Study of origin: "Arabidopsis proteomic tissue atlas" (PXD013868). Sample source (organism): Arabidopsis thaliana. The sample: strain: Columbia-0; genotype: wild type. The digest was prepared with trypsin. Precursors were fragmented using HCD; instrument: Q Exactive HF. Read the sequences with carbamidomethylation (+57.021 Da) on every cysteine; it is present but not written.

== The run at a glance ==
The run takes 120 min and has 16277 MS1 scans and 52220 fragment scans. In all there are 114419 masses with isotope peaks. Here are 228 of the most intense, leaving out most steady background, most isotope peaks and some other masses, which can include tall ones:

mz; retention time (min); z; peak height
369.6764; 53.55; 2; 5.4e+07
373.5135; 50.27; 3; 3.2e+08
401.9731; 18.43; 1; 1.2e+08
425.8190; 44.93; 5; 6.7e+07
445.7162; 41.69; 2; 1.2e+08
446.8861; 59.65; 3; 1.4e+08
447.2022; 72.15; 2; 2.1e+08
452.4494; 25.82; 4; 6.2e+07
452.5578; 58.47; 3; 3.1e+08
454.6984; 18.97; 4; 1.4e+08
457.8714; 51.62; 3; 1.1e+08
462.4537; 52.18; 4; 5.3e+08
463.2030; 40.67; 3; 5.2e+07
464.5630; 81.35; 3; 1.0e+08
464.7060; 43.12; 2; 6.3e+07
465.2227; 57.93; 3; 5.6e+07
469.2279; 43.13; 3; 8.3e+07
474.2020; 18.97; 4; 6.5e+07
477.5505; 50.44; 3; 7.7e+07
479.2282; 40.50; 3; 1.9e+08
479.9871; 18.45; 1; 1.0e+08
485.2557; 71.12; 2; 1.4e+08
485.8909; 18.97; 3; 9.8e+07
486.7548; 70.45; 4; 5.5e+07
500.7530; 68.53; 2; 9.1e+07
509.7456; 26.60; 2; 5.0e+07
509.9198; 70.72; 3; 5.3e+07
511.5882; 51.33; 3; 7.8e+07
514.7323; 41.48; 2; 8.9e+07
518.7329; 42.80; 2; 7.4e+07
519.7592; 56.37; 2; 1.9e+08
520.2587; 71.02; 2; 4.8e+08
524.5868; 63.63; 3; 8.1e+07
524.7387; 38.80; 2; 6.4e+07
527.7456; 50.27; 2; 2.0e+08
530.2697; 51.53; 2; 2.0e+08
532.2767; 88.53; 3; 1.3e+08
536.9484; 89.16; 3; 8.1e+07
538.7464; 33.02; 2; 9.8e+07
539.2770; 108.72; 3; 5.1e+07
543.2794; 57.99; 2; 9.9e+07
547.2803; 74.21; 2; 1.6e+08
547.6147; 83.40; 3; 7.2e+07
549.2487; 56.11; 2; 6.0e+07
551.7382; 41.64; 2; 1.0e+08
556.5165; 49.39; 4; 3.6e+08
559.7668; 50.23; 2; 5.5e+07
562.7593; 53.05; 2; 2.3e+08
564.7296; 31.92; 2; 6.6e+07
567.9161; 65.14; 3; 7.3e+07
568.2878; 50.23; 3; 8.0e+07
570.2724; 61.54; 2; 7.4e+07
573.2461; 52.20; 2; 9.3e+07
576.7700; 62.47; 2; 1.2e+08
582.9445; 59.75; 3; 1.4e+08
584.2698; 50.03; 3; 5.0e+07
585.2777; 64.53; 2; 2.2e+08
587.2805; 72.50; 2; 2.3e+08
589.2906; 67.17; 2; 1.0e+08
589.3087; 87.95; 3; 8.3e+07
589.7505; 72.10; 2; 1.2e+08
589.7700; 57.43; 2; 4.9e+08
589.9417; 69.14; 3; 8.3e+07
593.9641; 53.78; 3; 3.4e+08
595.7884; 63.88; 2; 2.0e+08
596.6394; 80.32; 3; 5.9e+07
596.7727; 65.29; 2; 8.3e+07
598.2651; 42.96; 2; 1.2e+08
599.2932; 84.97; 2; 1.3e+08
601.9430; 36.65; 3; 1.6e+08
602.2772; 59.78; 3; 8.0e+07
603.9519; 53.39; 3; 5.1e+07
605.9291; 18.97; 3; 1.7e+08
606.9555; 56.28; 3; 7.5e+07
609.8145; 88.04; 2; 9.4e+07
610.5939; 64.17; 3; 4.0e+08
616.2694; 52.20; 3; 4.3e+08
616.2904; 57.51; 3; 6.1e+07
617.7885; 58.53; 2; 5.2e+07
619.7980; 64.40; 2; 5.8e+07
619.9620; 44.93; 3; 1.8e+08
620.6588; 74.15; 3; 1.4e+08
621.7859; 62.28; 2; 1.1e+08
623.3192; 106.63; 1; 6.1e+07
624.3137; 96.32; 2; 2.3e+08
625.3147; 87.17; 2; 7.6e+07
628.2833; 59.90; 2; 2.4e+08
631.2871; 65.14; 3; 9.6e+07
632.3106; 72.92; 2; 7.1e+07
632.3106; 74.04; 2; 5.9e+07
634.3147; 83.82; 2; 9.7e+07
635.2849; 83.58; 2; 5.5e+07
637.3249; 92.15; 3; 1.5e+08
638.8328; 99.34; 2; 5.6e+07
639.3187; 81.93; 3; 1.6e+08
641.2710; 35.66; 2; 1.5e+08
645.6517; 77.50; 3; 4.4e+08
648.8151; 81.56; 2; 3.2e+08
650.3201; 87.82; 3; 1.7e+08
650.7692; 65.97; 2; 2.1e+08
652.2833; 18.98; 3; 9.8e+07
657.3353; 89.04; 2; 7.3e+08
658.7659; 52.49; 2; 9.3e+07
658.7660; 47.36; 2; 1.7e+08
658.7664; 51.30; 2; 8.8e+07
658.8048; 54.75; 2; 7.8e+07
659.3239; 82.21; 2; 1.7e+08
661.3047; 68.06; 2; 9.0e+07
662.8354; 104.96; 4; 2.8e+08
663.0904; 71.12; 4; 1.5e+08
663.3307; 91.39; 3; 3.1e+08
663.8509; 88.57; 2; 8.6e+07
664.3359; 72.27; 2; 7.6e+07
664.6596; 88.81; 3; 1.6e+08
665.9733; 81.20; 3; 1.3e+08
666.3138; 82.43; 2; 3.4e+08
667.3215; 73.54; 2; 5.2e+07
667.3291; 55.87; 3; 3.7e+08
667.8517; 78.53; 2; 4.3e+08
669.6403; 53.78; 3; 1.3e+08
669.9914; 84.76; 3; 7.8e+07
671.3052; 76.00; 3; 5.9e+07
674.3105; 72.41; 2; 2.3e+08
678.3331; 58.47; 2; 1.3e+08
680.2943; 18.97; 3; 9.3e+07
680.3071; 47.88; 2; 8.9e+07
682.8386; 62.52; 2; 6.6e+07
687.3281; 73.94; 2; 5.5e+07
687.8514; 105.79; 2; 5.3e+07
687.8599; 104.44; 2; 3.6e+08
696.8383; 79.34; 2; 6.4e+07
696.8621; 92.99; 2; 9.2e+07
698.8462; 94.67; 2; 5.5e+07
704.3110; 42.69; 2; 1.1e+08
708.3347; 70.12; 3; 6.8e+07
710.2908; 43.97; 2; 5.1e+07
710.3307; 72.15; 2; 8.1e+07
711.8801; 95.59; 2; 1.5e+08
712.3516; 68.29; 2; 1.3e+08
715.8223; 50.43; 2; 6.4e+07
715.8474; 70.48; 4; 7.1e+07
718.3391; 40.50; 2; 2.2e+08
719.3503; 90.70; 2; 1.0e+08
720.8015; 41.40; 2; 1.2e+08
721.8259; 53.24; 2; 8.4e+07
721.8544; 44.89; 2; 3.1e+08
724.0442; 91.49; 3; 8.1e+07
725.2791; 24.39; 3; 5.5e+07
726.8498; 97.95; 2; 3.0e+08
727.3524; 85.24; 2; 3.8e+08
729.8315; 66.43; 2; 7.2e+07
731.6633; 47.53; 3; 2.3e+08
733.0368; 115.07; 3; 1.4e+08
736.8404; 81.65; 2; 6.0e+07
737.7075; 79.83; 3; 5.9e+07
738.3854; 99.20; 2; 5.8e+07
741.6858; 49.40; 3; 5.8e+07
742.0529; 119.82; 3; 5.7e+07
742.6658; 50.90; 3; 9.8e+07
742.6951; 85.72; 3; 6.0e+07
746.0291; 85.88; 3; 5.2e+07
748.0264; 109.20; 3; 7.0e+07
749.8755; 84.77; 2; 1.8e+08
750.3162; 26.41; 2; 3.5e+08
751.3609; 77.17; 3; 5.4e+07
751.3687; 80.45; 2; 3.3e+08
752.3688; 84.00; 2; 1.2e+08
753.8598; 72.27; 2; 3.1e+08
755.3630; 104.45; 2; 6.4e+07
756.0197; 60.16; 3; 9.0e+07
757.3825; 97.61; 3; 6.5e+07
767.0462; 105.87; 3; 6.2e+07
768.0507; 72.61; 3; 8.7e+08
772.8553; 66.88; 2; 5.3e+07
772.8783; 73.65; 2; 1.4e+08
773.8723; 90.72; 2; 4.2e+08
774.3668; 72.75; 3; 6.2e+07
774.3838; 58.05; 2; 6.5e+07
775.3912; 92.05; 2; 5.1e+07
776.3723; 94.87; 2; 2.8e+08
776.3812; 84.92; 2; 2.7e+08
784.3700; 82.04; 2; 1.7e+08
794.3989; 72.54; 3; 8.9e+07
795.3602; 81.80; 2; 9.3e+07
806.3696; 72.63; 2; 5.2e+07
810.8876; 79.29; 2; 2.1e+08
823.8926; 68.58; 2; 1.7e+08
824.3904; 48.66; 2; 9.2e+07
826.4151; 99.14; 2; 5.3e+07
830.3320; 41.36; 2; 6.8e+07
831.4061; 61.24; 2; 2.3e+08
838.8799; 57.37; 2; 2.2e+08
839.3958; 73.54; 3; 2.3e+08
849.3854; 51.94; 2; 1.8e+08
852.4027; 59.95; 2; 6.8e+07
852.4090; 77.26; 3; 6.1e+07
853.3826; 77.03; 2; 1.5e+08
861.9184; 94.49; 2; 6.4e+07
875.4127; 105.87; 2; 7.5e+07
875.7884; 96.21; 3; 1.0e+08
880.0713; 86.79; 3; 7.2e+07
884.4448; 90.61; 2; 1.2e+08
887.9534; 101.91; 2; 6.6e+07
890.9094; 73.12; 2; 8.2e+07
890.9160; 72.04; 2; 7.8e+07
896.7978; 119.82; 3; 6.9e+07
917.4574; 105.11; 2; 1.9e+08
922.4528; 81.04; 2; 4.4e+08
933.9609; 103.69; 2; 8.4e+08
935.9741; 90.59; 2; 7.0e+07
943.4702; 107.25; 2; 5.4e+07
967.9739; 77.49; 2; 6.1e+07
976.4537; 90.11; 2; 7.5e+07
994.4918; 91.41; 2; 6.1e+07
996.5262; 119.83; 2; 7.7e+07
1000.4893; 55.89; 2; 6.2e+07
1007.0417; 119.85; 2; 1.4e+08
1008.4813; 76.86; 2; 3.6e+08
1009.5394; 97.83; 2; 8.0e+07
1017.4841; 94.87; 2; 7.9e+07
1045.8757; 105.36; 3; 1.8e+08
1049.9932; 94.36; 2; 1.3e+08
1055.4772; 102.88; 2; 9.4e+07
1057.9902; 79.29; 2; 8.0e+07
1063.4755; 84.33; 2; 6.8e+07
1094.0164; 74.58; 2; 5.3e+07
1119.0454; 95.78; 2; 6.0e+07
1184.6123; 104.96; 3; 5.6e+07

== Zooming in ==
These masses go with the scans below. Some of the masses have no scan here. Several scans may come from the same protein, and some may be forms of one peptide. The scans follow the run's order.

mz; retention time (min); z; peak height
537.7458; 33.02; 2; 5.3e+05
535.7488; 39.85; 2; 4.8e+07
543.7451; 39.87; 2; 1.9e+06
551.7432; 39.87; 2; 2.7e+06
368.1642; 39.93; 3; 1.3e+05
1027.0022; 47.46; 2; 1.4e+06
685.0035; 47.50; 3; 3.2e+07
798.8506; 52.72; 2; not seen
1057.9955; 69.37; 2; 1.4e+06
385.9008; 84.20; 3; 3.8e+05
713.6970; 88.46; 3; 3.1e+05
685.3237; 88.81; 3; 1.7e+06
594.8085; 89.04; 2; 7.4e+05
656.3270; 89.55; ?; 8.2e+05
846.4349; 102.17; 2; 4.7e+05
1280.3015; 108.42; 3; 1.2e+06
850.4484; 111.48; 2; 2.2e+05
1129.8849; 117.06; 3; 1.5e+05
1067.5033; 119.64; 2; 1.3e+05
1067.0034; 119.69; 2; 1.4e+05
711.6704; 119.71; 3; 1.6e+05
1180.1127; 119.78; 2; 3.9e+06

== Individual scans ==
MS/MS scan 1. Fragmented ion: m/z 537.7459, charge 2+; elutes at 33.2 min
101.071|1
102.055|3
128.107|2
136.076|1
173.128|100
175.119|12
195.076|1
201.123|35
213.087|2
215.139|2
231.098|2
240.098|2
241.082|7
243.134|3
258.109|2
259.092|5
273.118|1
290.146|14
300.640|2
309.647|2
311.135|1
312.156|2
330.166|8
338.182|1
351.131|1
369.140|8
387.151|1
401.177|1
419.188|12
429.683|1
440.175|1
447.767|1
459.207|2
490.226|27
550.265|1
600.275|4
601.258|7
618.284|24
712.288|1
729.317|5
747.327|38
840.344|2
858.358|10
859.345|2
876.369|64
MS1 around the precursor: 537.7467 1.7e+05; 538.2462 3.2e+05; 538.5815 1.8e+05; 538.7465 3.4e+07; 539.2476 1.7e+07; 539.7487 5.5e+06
Fragment assignments: no assignments
Best match: no peptide assigned

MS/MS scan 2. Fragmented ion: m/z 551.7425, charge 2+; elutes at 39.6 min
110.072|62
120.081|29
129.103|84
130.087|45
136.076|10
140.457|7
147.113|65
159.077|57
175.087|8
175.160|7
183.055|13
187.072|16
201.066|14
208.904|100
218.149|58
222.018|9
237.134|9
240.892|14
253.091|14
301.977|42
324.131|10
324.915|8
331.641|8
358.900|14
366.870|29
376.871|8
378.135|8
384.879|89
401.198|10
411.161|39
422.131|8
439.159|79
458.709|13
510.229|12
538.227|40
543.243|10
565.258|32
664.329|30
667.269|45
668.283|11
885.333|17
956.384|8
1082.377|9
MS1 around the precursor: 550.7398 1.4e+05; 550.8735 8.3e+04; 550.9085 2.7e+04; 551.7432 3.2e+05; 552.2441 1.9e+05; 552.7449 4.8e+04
Fragment assignments: y1 (147.11) | y2 (218.15) | y4 (565.26) | y5 (664.33) | y6(2+) (401.20) | y7(2+) (458.71) | b2 (187.07) | b4 (439.16) | b5 (538.23) | b6 (667.27) | b7 (885.33) | b8 (956.38) | y1-H2O (129.10) | y1-NH3 (130.09) | a2 (159.08) | a4 (411.16) | a5 (510.23) | int HV (237.13) | int DH (253.09) | int ADH (324.13) | imm(H) (110.07)
Best match: DADHVEW[+31.9898]AK (probable, 90%)
Protein: Cyclase-associated protein 1 (CAP1, O65902)

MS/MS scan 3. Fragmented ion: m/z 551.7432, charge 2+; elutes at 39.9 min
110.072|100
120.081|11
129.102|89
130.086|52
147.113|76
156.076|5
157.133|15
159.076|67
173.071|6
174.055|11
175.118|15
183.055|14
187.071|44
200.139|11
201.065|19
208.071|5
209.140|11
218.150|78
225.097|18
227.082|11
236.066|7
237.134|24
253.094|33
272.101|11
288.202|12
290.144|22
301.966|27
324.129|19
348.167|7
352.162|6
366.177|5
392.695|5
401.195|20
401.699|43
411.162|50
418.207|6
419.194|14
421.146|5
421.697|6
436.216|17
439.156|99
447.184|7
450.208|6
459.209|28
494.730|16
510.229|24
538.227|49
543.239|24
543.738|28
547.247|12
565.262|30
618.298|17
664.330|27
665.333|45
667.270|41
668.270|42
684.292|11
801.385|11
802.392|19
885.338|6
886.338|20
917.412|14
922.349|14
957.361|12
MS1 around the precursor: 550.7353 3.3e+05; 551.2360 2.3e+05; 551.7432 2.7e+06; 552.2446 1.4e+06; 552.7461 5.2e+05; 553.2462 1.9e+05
Same precursor as scan 2 and at about the same time. The peaks in common include scan 2's b5, b6, b7, y1, y2, y4, y5 and y6(2+).
Fragment assignments: y1 (147.11) | y2 (218.15) | y3 (436.22) | y4 (565.26) | y5 (664.33) | y6 (801.39) | y6(2+) (401.20) | b2 (187.07) | b4 (439.16) | b5 (538.23) | b6 (667.27) | b7 (885.34) | y1-H2O (129.10) | y1-NH3 (130.09) | y2-H2O (200.14) | y3-H2O (418.21) | y3-NH3 (419.19) | y4-H2O (547.25) | b4-H2O (421.15) | a2 (159.08) | a4 (411.16) | a5 (510.23) | int HV-CO (209.14) | int DH-CO (225.10) | int HV (237.13) | int DH (253.09) | int ADH (324.13) | int HVE-H2O (348.17) | int DHV (352.16) | int HVE (366.18) | imm(H) (110.07)
Best match: DADHVEW[+31.9898]AK (probable, 90%)
Protein: Cyclase-associated protein 1 (CAP1, O65902)

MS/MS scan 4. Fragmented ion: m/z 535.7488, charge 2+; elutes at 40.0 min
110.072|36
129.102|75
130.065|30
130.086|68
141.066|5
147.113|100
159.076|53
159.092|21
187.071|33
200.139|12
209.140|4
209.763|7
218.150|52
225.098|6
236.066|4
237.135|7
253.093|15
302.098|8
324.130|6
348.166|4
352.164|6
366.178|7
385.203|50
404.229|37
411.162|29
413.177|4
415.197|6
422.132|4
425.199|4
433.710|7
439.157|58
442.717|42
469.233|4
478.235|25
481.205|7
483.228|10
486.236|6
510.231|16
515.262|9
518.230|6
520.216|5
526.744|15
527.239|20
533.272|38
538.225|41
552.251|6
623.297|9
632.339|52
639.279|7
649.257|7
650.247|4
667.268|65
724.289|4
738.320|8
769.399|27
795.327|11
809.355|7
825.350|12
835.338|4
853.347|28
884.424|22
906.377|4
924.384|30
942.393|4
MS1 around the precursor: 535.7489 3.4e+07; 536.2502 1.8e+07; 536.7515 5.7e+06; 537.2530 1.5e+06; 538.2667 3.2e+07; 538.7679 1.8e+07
Compared with scan 2, the neutral mass is about 31.99 Da lighter. The peaks in common include scan 2's b2, b4, b5, b6, y1 and y2. Moved by the same mass, divided by the ion's charge: scan 2's b7 to 853.35, b8 to 924.38, y4 to 533.27, y5 to 632.34, y6(2+) to 385.20.
Fragment assignments: y1 (147.11) | y2 (218.15) | y3 (404.23) | y4 (533.27) | y5 (632.34) | y6 (769.40) | y6(2+) (385.20) | y7 (884.42) | y7(2+) (442.72) | y8(2+) (478.24) | b2 (187.07) | b3 (302.10) | b4 (439.16) | b5 (538.23) | b6 (667.27) | b7 (853.35) | b8 (924.38) | y1-H2O (129.10) | y1-NH3 (130.09) | y2-H2O (200.14) | y4-H2O (515.26) | y7-H2O(2+) (433.71) | y8-H2O(2+) (469.23) | b5-H2O (520.22) | b6-H2O (649.26) | b7-H2O (835.34) | b8-H2O (906.38) | a2 (159.08) | a4 (411.16) | a5 (510.23) | a7 (825.35) | p-H2O(2+) (526.74) | p-NH3(2+) (527.24) | int HV-CO (209.14) | int DH-CO (225.10) | int HV (237.14) | int DH (253.09) | int ADH (324.13) | int HVE-H2O (348.17) | int DHV (352.16) | int HVE (366.18) | int VEW (415.20) | int DHVE (481.21) | int VEWA (486.24) | imm(H) (110.07) | imm(W) (159.09)
Best match: DADHVEWAK (secure, 99%)
Protein: Cyclase-associated protein 1 (CAP1, O65902)

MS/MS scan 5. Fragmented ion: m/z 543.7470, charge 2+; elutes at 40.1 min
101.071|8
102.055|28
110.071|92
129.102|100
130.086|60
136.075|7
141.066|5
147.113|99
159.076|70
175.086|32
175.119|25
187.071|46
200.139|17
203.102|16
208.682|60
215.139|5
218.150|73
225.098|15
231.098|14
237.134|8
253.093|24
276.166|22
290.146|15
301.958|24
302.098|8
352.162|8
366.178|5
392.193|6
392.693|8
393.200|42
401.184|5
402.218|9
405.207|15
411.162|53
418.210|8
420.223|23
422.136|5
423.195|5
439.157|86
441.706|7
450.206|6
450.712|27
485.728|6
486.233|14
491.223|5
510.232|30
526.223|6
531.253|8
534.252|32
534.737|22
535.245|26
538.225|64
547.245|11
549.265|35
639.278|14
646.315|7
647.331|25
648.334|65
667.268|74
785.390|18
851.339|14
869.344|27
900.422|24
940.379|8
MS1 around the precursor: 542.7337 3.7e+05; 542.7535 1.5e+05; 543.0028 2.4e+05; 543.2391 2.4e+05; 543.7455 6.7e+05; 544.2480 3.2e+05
Compared with scan 4, this peptide measures about 16.00 Da heavier. Recurring here: that scan's b2, b3, b4, b5, b6, y1 and y2. Moved by the same mass: scan 4's b7 to 869.34, b8 to 940.38, y3 to 420.22, y4 to 549.27, y5 to 648.33.
Fragment assignments: y1 (147.11) | y2 (218.15) | y3 (420.22) | y4 (549.27) | y5 (648.33) | y6 (785.39) | y6(2+) (393.20) | y7 (900.42) | y7(2+) (450.71) | y8(2+) (486.23) | b2 (187.07) | b3 (302.10) | b4 (439.16) | b5 (538.23) | b6 (667.27) | b7 (869.34) | b8 (940.38) | y1-H2O (129.10) | y1-NH3 (130.09) | y2-H2O (200.14) | y4-H2O (531.25) | y7-H2O(2+) (441.71) | b7-H2O (851.34) | a2 (159.08) | a4 (411.16) | a5 (510.23) | p-H2O(2+) (534.74) | int DH-CO (225.10) | int HV (237.13) | int DH (253.09) | int DHV (352.16) | int HVE (366.18) | int ADHV (423.20) | imm(E) (102.06) | imm(H) (110.07)
Best match: DADHVEW[+15.9949]AK (probable, 90%)
Protein: Cyclase-associated protein 1 (CAP1, O65902)

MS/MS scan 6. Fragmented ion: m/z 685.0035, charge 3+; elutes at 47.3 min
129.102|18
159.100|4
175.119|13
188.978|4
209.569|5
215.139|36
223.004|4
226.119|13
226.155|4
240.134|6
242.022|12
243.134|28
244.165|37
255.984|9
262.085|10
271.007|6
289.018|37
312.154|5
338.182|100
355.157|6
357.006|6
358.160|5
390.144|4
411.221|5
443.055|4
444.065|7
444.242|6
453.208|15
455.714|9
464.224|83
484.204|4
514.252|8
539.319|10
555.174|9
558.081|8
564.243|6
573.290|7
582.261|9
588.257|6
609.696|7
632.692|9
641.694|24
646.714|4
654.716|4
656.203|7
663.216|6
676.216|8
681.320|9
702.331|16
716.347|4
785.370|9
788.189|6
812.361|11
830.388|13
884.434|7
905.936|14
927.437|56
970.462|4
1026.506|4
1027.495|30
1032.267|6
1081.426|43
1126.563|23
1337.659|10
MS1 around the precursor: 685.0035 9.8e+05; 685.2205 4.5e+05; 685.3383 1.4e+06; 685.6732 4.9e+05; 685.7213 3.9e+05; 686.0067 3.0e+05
Fragment assignments: y2 (244.17) | y4 (444.24) | y5 (573.29) | y6 (702.33) | y7 (830.39) | y8 (927.44) | y8(2+) (464.22) | y9 (1026.51) | y12 (1337.66) | y16(2+) (905.94) | y17(2+) (970.46) | b2 (243.13) | b3 (358.16) | b5 (588.26) | b6 (716.35) | b9 (1027.50) | b9(2+) (514.25) | b10 (1126.56) | y1-H2O (129.10) | y2-H2O (226.16) | y8-NH3(2+) (455.71) | a2 (215.14) | int PQ (226.12) | int PVD (312.15) | int PVDV (411.22) | int PQEE (484.20)
Best match: LEDTEKPVDVPQEEAEPK (secure, 99%)
Protein: E3 ubiquitin-protein ligase UPL2 (UPL2, Q8H0T4) (or a close relative)

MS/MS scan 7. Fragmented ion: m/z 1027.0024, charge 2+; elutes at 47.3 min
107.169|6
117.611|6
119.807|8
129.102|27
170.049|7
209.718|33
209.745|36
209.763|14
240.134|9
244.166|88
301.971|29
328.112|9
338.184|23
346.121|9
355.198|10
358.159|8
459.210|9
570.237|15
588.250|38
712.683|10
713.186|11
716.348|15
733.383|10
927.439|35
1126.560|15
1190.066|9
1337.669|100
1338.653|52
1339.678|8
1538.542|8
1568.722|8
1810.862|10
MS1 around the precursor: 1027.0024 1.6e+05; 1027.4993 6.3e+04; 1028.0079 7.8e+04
Same neutral mass as scan 6, at another charge and at about the same time. Shared peaks include that scan's b3, b5, b6, b10, y2, y8 and y12.
Fragment assignments: y2 (244.17) | y8 (927.44) | y12 (1337.67) | y13(2+) (733.38) | y16 (1810.86) | b3 (358.16) | b4 (459.21) | b5 (588.25) | b6 (716.35) | b10 (1126.56) | y1-H2O (129.10) | y3-H2O (355.20) | b5-H2O (570.24)
Best match: LEDTEKPVDVPQEEAEPK (probable, 90%)
Protein: E3 ubiquitin-protein ligase UPL2 (UPL2, Q8H0T4) (or a close relative)

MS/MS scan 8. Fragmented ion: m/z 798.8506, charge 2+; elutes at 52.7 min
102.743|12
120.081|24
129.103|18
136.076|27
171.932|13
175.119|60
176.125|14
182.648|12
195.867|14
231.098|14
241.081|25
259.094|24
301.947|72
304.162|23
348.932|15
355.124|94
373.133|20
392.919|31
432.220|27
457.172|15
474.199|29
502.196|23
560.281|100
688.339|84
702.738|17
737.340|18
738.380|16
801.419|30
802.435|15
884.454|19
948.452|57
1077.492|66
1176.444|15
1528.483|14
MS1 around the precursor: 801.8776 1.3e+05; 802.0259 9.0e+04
Fragment assignments: y1 (175.12) | y2 (304.16) | y3 (432.22) | y4 (560.28) | y5 (688.34) | y6 (801.42) | y7 (948.45) | y8 (1077.49) | b2 (259.09) | b3 (373.13) | y7-CH4SO (884.45) | b2-H2O (241.08) | b3-H2O (355.12) | b4-H2O (502.20) | a2 (231.10) | imm(F) (120.08)
Best match: EENFEM[+15.9949]LQQQER (secure, 99%)
Protein: Protein SUPPRESSOR OF GENE SILENCING 3 (SGS3, Q9LDX1)

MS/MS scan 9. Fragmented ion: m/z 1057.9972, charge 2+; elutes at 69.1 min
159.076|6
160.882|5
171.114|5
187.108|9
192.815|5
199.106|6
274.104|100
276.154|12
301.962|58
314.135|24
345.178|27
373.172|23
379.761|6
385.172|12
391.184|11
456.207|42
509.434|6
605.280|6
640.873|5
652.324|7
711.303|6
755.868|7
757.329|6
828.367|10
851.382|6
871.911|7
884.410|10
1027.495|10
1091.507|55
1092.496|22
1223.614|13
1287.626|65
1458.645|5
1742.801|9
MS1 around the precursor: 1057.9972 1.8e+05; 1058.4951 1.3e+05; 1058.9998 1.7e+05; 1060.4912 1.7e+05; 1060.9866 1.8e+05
Fragment assignments: y2 (276.15) | y3 (391.18) | y5 (605.28) | y9 (1091.51) | y11 (1287.63) | y16 (1742.80) | y16(2+) (871.91) | b2 (159.08) | b3 (274.10) | b4 (373.17) | b8 (757.33) | b9 (828.37) | y9-CH4SO (1027.50) | y11-CH4SO (1223.61) | a4 (345.18) | int PT-CO (171.11) | int PT (199.11) | int PTD (314.14) | int PTDA (385.17) | int PTDAA (456.21)
Best match: SADVPTDAAPVPM[+15.9949]EIDVDEK (probable, 90%)
Protein: E3 ubiquitin-protein ligase UPL2 (UPL2, Q8H0T4)

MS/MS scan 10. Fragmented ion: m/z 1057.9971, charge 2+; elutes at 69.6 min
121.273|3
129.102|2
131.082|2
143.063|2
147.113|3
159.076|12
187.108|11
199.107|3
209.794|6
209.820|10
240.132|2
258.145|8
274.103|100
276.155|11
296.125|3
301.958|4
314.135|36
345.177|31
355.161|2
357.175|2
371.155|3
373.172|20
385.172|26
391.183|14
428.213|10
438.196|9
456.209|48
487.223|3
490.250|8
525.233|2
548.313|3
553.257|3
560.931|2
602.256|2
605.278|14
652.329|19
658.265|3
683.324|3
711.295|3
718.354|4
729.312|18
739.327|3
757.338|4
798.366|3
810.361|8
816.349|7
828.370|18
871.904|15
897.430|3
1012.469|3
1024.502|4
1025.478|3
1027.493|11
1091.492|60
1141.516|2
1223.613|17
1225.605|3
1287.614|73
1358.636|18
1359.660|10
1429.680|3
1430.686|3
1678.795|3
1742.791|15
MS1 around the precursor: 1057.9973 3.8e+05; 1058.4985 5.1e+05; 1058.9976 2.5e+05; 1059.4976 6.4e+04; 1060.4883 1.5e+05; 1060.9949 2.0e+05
Same precursor as scan 9. The peaks in common include scan 9's b9, y2, y3, y5, y9, y11, y16 and y16(2+).
Fragment assignments: y1 (147.11) | y2 (276.16) | y3 (391.18) | y4 (490.25) | y5 (605.28) | y6 (718.35) | y9 (1091.49) | y11 (1287.61) | y12 (1358.64) | y13 (1429.68) | y16 (1742.79) | y16(2+) (871.90) | b2 (159.08) | b3 (274.10) | b4 (373.17) | b8 (757.34) | b9 (828.37) | b11 (1024.50) | y1-H2O (129.10) | y2-H2O (258.15) | y9-CH4SO (1027.49) | y11-CH4SO (1223.61) | b4-H2O (355.16) | b6-H2O (553.26) | b8-H2O (739.33) | b9-H2O (810.36) | a2 (131.08) | a4 (345.18) | int PT (199.11) | int AAP (240.13) | int PTD-H2O (296.13) | int PTD (314.14) | int PTDA (385.17) | int PTDAA (456.21) | int PM[+15.9949]EI (487.22) | y13 iso1 (1430.69)
Best match: SADVPTDAAPVPM[+15.9949]EIDVDEK (secure, 99%)
Protein: E3 ubiquitin-protein ligase UPL2 (UPL2, Q8H0T4)

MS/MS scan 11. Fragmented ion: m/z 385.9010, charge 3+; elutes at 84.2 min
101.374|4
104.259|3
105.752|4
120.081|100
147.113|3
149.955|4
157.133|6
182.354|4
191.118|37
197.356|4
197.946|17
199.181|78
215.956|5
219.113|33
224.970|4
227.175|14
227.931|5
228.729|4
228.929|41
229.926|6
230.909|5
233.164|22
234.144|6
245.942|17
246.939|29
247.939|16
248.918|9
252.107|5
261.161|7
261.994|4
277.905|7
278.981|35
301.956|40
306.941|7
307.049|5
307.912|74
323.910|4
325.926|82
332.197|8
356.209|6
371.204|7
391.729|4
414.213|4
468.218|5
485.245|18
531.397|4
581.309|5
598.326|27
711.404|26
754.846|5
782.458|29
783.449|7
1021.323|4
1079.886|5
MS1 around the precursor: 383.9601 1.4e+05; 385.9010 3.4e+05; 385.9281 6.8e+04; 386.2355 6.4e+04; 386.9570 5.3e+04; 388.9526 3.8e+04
Fragment assignments: y1 (147.11) | y2 (234.14) | y3 (371.20) | y4 (485.25) | y5 (598.33) | y6 (711.40) | y6(2+) (356.21) | y7 (782.46) | y7(2+) (391.73) | b2 (227.18) | y4-NH3 (468.22) | y5-NH3 (581.31) | a2 (199.18) | int LFA (332.20) | imm(F) (120.08)
Best match: LLFALLNHSK (secure, 99%)
Protein: Conserved oligomeric Golgi complex subunit 1 (COG1, Q9FFF3)

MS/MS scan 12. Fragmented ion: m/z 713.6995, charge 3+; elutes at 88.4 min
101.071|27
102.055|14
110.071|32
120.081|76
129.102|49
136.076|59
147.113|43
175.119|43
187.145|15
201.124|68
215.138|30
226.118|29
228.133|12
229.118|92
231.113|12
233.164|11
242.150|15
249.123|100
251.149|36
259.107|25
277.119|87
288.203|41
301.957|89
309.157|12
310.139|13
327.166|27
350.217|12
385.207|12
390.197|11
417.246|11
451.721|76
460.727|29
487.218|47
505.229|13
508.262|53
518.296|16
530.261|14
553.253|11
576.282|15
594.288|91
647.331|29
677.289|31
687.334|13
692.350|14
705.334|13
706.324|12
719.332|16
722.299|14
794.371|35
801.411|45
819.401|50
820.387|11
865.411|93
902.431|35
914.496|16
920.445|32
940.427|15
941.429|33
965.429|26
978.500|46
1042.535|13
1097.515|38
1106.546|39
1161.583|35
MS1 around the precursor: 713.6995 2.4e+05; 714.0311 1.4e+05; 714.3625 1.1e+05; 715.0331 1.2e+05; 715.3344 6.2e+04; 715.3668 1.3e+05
Fragment assignments: y1 (175.12) | y2 (288.20) | y3 (417.25) | y4 (518.30) | y5 (647.33) | y6 (794.37) | y7 (865.41) | y8 (978.50) | y9 (1106.55) | b2 (251.15) | b3 (350.22) | b5 (594.29) | b7 (819.40) | b8 (920.45) | b8(2+) (460.73) | b10 (1161.58) | y7-CH4SO (801.41) | y8-CH4SO (914.50) | b5-H2O (576.28) | b8-H2O (902.43) | b8-H2O(2+) (451.72) | b9-H2O(2+) (508.26) | int PQT-H2O (309.16) | int PQT (327.17) | imm(Q) (101.07) | imm(E) (102.06) | imm(H) (110.07)
Best match: HLVEDPQTLQIAM[+15.9949]ETEIR (secure, 99%)
Protein: E3 ubiquitin-protein ligase UPL2 (UPL2, Q8H0T4) (or a close relative)

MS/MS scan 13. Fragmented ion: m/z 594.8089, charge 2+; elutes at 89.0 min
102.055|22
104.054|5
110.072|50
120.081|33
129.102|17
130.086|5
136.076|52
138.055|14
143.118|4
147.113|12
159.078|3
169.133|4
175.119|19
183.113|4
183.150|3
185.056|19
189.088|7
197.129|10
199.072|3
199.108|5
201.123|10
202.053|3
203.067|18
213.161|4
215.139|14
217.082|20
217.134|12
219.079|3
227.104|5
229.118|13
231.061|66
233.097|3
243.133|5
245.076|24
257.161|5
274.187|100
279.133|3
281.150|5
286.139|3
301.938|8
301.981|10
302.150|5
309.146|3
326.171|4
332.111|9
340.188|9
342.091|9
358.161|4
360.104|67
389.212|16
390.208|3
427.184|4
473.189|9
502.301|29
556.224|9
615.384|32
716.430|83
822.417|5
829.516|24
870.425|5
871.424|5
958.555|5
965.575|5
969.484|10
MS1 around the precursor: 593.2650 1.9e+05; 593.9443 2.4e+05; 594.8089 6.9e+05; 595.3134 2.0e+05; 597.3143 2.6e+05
Fragment assignments: y1 (175.12) | y2 (274.19) | y3 (389.21) | y4 (502.30) | y5 (615.38) | y6 (716.43) | y7 (829.52) | y8 (958.56) | b2 (231.06) | b3 (360.10) | b4 (473.19) | y2-NH3 (257.16) | b3-H2O (342.09) | b5-H2O (556.22) | a2 (203.07) | a3 (332.11) | int LT-H2O (197.13) | int LD-CO (201.12) | int LT (215.14) | int DE-CO (217.08) | int LD (229.12) | int EL (243.13) | int DE (245.08) | int DEL (358.16) | imm(E) (102.06)
Best match: DDELTILDVR (secure, 99%)
Protein: THO complex subunit 3 (THO3, Q9FKT5)

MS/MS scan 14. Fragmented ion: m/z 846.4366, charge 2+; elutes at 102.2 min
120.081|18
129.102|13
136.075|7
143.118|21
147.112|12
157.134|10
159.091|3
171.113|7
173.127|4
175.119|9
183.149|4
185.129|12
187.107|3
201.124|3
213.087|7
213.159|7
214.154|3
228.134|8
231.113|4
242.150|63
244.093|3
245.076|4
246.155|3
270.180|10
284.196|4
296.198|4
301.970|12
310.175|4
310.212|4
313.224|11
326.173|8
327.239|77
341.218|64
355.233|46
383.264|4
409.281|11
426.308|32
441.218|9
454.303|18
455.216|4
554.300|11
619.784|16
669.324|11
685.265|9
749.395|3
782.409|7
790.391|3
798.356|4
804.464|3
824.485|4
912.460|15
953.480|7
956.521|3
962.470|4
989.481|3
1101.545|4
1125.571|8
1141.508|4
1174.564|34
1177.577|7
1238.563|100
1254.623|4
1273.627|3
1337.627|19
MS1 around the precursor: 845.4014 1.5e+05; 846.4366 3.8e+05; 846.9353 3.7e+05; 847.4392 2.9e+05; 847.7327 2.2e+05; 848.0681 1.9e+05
Fragment assignments: y1 (147.11) | y3 (441.22) | y4 (554.30) | y5 (669.32) | y6 (782.41) | y9 (1141.51) | y10 (1238.56) | y10(2+) (619.78) | y11 (1337.63) | b2 (185.13) | b3 (242.15) | b4 (355.23) | b5 (454.30) | y1-H2O (129.10) | y10-CH4SO (1174.56) | y11-CH4SO (1273.63) | a2 (157.13) | a3 (214.15) | a4 (327.24) | a5 (426.31) | int GI-CO (143.12) | int GI (171.11) | int PD (213.09) | int IV (213.16) | int DE (245.08) | int GIV (270.18) | int IVP (310.21) | int AGIV (341.22) | int PDEDLD (685.27) | imm(F) (120.08)
Best match: LAGIVPDEDLDIFM[+15.9949]K (probable, 90%)
Protein: ABC transporter G family member 32 (ABCG32, O81016)
Probable co-eluting peptide: LPDLENVYGGFIAER/2 at m/z 846.93, with y1 (175.12) | b3 (326.17) | y7 (749.40) | y8 (912.46) | y10 (1125.57)

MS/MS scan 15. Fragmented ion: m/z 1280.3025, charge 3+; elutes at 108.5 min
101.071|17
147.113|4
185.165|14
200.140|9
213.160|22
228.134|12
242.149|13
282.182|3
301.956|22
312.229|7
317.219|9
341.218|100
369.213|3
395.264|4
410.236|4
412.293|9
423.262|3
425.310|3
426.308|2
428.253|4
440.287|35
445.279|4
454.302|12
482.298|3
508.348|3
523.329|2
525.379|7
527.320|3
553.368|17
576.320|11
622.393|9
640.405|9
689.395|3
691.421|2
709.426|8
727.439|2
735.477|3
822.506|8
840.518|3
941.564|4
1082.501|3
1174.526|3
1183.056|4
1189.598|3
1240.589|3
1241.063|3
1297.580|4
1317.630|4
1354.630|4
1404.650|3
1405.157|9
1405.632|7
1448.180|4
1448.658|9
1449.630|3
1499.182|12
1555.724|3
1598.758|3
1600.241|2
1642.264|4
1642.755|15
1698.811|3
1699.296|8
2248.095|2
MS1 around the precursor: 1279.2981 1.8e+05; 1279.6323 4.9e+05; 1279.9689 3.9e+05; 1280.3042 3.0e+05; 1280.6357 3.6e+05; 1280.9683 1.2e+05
Fragment assignments: y1 (147.11) | y3 (317.22) | y4 (445.28) | y5 (576.32) | y6 (689.40) | y10 (1189.60) | y11 (1317.63) | y21(2+) (1183.06) | y24(2+) (1354.63) | y25(2+) (1405.16) | y26(2+) (1448.66) | y27(2+) (1499.18) | y28(2+) (1555.72) | y30(2+) (1642.76) | y31(2+) (1699.30) | b2 (213.16) | b3 (341.22) | b4 (440.29) | b5 (553.37) | b6 (640.41) | b7 (727.44) | b8 (840.52) | b9 (941.56) | y4-NH3 (428.25) | y21-NH3(2+) (1174.53) | b4-NH3 (423.26) | b6-H2O (622.39) | b7-H2O (709.43) | b8-H2O (822.51) | a2 (185.17) | a4 (412.29) | a5 (525.38) | int QV-CO (200.14) | int QV (228.13) | int LQ (242.15) | int LQVL (454.30) | imm(Q) (101.07)
Best match: VLQVLSSLTSTIDDSN[+0.9840]VGTDKETDQEEQNIMQGLK isolated at M+2 (favoured, 75%) / VLQVLSSLTSTIDDSNVGTDKETDQ[+0.9840]EEQNIMQGLK isolated at M+2 (outside chance, 10%) / other (outside chance, 15%)
Protein: E3 ubiquitin-protein ligase UPL2 (UPL2, Q8H0T4), if the peptide is right

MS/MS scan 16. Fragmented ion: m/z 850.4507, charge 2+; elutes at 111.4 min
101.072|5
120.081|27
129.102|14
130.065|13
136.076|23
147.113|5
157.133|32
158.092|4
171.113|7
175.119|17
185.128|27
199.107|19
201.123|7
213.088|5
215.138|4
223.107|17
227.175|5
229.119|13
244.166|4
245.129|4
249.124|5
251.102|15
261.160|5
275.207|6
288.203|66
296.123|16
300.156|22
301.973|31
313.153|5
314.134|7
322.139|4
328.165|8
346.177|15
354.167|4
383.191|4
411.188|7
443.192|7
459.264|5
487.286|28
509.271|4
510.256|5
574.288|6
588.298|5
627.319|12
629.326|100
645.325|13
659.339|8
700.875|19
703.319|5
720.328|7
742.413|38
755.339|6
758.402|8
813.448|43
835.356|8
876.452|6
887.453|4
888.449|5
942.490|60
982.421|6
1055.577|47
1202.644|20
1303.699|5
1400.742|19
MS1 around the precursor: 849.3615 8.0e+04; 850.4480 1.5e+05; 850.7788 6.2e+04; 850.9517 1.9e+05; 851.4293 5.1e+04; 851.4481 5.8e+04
Fragment assignments: y1 (175.12) | y2 (288.20) | y5 (629.33) | y6 (742.41) | y7 (813.45) | y8 (942.49) | y9 (1055.58) | y10 (1202.64) | y11 (1303.70) | y12 (1400.74) | y12(2+) (700.88) | b2 (185.13) | b3 (300.16) | b6 (645.33) | b7 (758.40) | b8 (887.45) | y1-NH3 (158.09) | b6-H2O (627.32) | a2 (157.13) | int PT-CO (171.11) | int PT (199.11) | int ID-CO (201.12) | int DP (213.09) | int ID (229.12) | int TF (249.12) | int FL (261.16) | int DPT-H2O (296.12) | int DPT (314.13) | int PTF-H2O (328.17) | int PTF (346.18) | int PTFL (459.26) | int PTFLEA (659.34) | imm(F) (120.08)
Best match: AIDPTFLEALPEDLR (secure, 99%)
Protein: E3 ubiquitin-protein ligase UPL2 (UPL2, Q8H0T4) (or a close relative)

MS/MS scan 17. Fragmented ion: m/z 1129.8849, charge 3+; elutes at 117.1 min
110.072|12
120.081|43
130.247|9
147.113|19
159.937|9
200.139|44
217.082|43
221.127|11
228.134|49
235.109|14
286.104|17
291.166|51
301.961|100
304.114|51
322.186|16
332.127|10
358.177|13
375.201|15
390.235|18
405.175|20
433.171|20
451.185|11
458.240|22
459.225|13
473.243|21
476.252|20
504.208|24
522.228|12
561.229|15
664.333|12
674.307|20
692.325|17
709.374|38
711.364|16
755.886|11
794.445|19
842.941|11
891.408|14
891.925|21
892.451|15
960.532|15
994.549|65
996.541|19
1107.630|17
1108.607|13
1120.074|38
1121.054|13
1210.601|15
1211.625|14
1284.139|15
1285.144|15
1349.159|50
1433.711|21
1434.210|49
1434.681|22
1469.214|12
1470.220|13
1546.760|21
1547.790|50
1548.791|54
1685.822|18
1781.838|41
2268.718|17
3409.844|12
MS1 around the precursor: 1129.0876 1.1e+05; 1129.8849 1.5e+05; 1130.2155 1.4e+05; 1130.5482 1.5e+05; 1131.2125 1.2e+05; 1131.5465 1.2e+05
Fragment assignments: y1 (147.11) | y3 (291.17) | y4 (390.24) | y7 (794.45) | y9 (994.55) | y10 (1107.63) | y21(2+) (1210.60) | y22(2+) (1284.14) | y25(2+) (1433.71) | y26(2+) (1469.21) | b2 (217.08) | b3 (304.11) | b4 (451.19) | b5 (522.23) | b7 (692.33) | b3-H2O (286.10) | b4-H2O (433.17) | b5-H2O (504.21) | b6-H2O (561.23) | b7-H2O (674.31) | a7 (664.33) | imm(F) (120.08) | y25(2+) iso1 (1434.21)
Best match: TDSFAGLEFDNAERPECNNLLSIYQIVSGK (probable, 90%)
Protein: Tryptophan--tRNA ligase, chloroplastic/mitochondrial (OVA4, Q8RXE9)

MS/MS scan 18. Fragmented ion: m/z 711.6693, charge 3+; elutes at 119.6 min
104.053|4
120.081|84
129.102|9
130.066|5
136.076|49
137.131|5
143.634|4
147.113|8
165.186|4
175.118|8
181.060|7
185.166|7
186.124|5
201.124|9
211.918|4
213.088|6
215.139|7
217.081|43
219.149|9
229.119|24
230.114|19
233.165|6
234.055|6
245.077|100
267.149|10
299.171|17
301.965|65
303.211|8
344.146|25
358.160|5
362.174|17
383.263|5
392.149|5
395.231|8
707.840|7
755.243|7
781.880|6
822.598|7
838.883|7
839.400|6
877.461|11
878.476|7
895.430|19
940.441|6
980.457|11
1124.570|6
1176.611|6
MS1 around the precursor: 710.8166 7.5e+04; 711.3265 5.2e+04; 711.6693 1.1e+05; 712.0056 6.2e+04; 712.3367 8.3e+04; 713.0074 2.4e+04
Fragment assignments: y1 (147.11) | y2 (303.21) | y8 (980.46) | y12(2+) (707.84) | y14(2+) (838.88) | y15(2+) (895.43) | b2 (245.08) | b3 (344.15) | y1-H2O (129.10) | a2 (217.08) | int SL (201.12) | int PD (213.09) | int EV (229.12) | imm(F) (120.08)
Best match: DEVLDFFSSLGFTCPDRK (probable, 90%)
Protein: ABC transporter G family member 32 (ABCG32, O81016)

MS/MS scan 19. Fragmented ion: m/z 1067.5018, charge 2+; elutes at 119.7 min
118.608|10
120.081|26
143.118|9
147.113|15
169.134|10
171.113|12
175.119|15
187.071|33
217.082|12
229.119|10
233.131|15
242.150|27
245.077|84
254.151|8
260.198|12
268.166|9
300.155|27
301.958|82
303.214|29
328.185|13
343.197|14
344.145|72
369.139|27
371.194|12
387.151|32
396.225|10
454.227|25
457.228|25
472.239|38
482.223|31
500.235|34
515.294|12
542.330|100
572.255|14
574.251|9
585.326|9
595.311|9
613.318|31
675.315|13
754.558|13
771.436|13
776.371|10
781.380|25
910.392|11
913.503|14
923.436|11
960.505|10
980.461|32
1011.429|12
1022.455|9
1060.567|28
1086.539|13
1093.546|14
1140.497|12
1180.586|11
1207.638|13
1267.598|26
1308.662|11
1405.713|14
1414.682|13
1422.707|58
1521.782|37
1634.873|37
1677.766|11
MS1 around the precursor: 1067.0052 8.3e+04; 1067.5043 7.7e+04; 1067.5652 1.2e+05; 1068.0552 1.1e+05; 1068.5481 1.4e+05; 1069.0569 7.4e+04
Fragment assignments: y1 (147.11) | y2 (303.21) | y4 (515.29) | y6 (776.37) | y7 (923.44) | y8 (980.46) | y9 (1093.55) | y10 (1180.59) | y11 (1267.60) | y12 (1414.68) | y13(2+) (781.38) | b2 (245.08) | b3 (344.15) | b4 (457.23) | b5 (572.26) | b9-H2O (1022.46) | a2 (217.08) | int VLD (328.19) | imm(F) (120.08)
Best match: DEVLDFFSSLGFTCPDRK isolated at M+1 (secure, 99%)
Protein: ABC transporter G family member 32 (ABCG32, O81016)

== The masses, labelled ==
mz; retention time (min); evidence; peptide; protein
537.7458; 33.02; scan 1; unassigned; -
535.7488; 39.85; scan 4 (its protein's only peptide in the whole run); DADHVEWAK; CAP1 (rests on one peptide)
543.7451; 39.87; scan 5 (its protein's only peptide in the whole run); DADHVEW[+15.9949]AK; CAP1 (rests on one peptide)
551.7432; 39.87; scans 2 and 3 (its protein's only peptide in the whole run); DADHVEW[+31.9898]AK; CAP1 (rests on one peptide)
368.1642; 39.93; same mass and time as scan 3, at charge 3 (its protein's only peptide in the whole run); DADHVEW[+31.9898]AK; CAP1 (rests on one peptide)
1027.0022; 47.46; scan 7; LEDTEKPVDVPQEEAEPK; UPL2 (or a close relative)
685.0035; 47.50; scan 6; LEDTEKPVDVPQEEAEPK; UPL2 (or a close relative)
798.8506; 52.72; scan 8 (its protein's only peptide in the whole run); EENFEM[+15.9949]LQQQER; SGS3 (rests on one peptide)
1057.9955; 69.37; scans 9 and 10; SADVPTDAAPVPM[+15.9949]EIDVDEK; UPL2
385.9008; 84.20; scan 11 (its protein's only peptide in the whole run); LLFALLNHSK; COG1 (rests on one peptide)
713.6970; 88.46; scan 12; HLVEDPQTLQIAM[+15.9949]ETEIR; UPL2 (or a close relative)
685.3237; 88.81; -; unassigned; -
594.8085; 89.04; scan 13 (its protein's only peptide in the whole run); DDELTILDVR; THO3 (rests on one peptide)
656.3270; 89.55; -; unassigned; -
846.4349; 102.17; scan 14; LAGIVPDEDLDIFM[+15.9949]K; ABCG32
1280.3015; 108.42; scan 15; VLQVLSSLTSTIDDSN[+0.9840]VGTDKETDQEEQNIMQGLK isolated at M+2 (uncertain); UPL2, if the peptide is right
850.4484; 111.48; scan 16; AIDPTFLEALPEDLR; UPL2 (or a close relative)
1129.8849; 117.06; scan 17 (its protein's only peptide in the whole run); TDSFAGLEFDNAERPECNNLLSIYQIVSGK; OVA4 (rests on one peptide)
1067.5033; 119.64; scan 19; DEVLDFFSSLGFTCPDRK isolated at M+1; ABCG32
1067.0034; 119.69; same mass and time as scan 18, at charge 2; DEVLDFFSSLGFTCPDRK; ABCG32
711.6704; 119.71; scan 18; DEVLDFFSSLGFTCPDRK; ABCG32
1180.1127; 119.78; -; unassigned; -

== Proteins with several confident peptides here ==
- Scans 6, 7, 9, 10, 12 and 16: 4 peptides of E3 ubiquitin-protein ligase UPL2 (UPL2, Q8H0T4). These scans cover residues 678-697, 1340-1357, 1623-1640 and 2592-2606 of its 3658 residues. 3 of the peptides could also come from a close relative. Scan 15 may belong here too.
- Scans 14, 18 and 19: 2 peptides of ABC transporter G family member 32 (ABCG32, O81016). These scans cover residues 255-269 and 393-410 of its 1420 residues.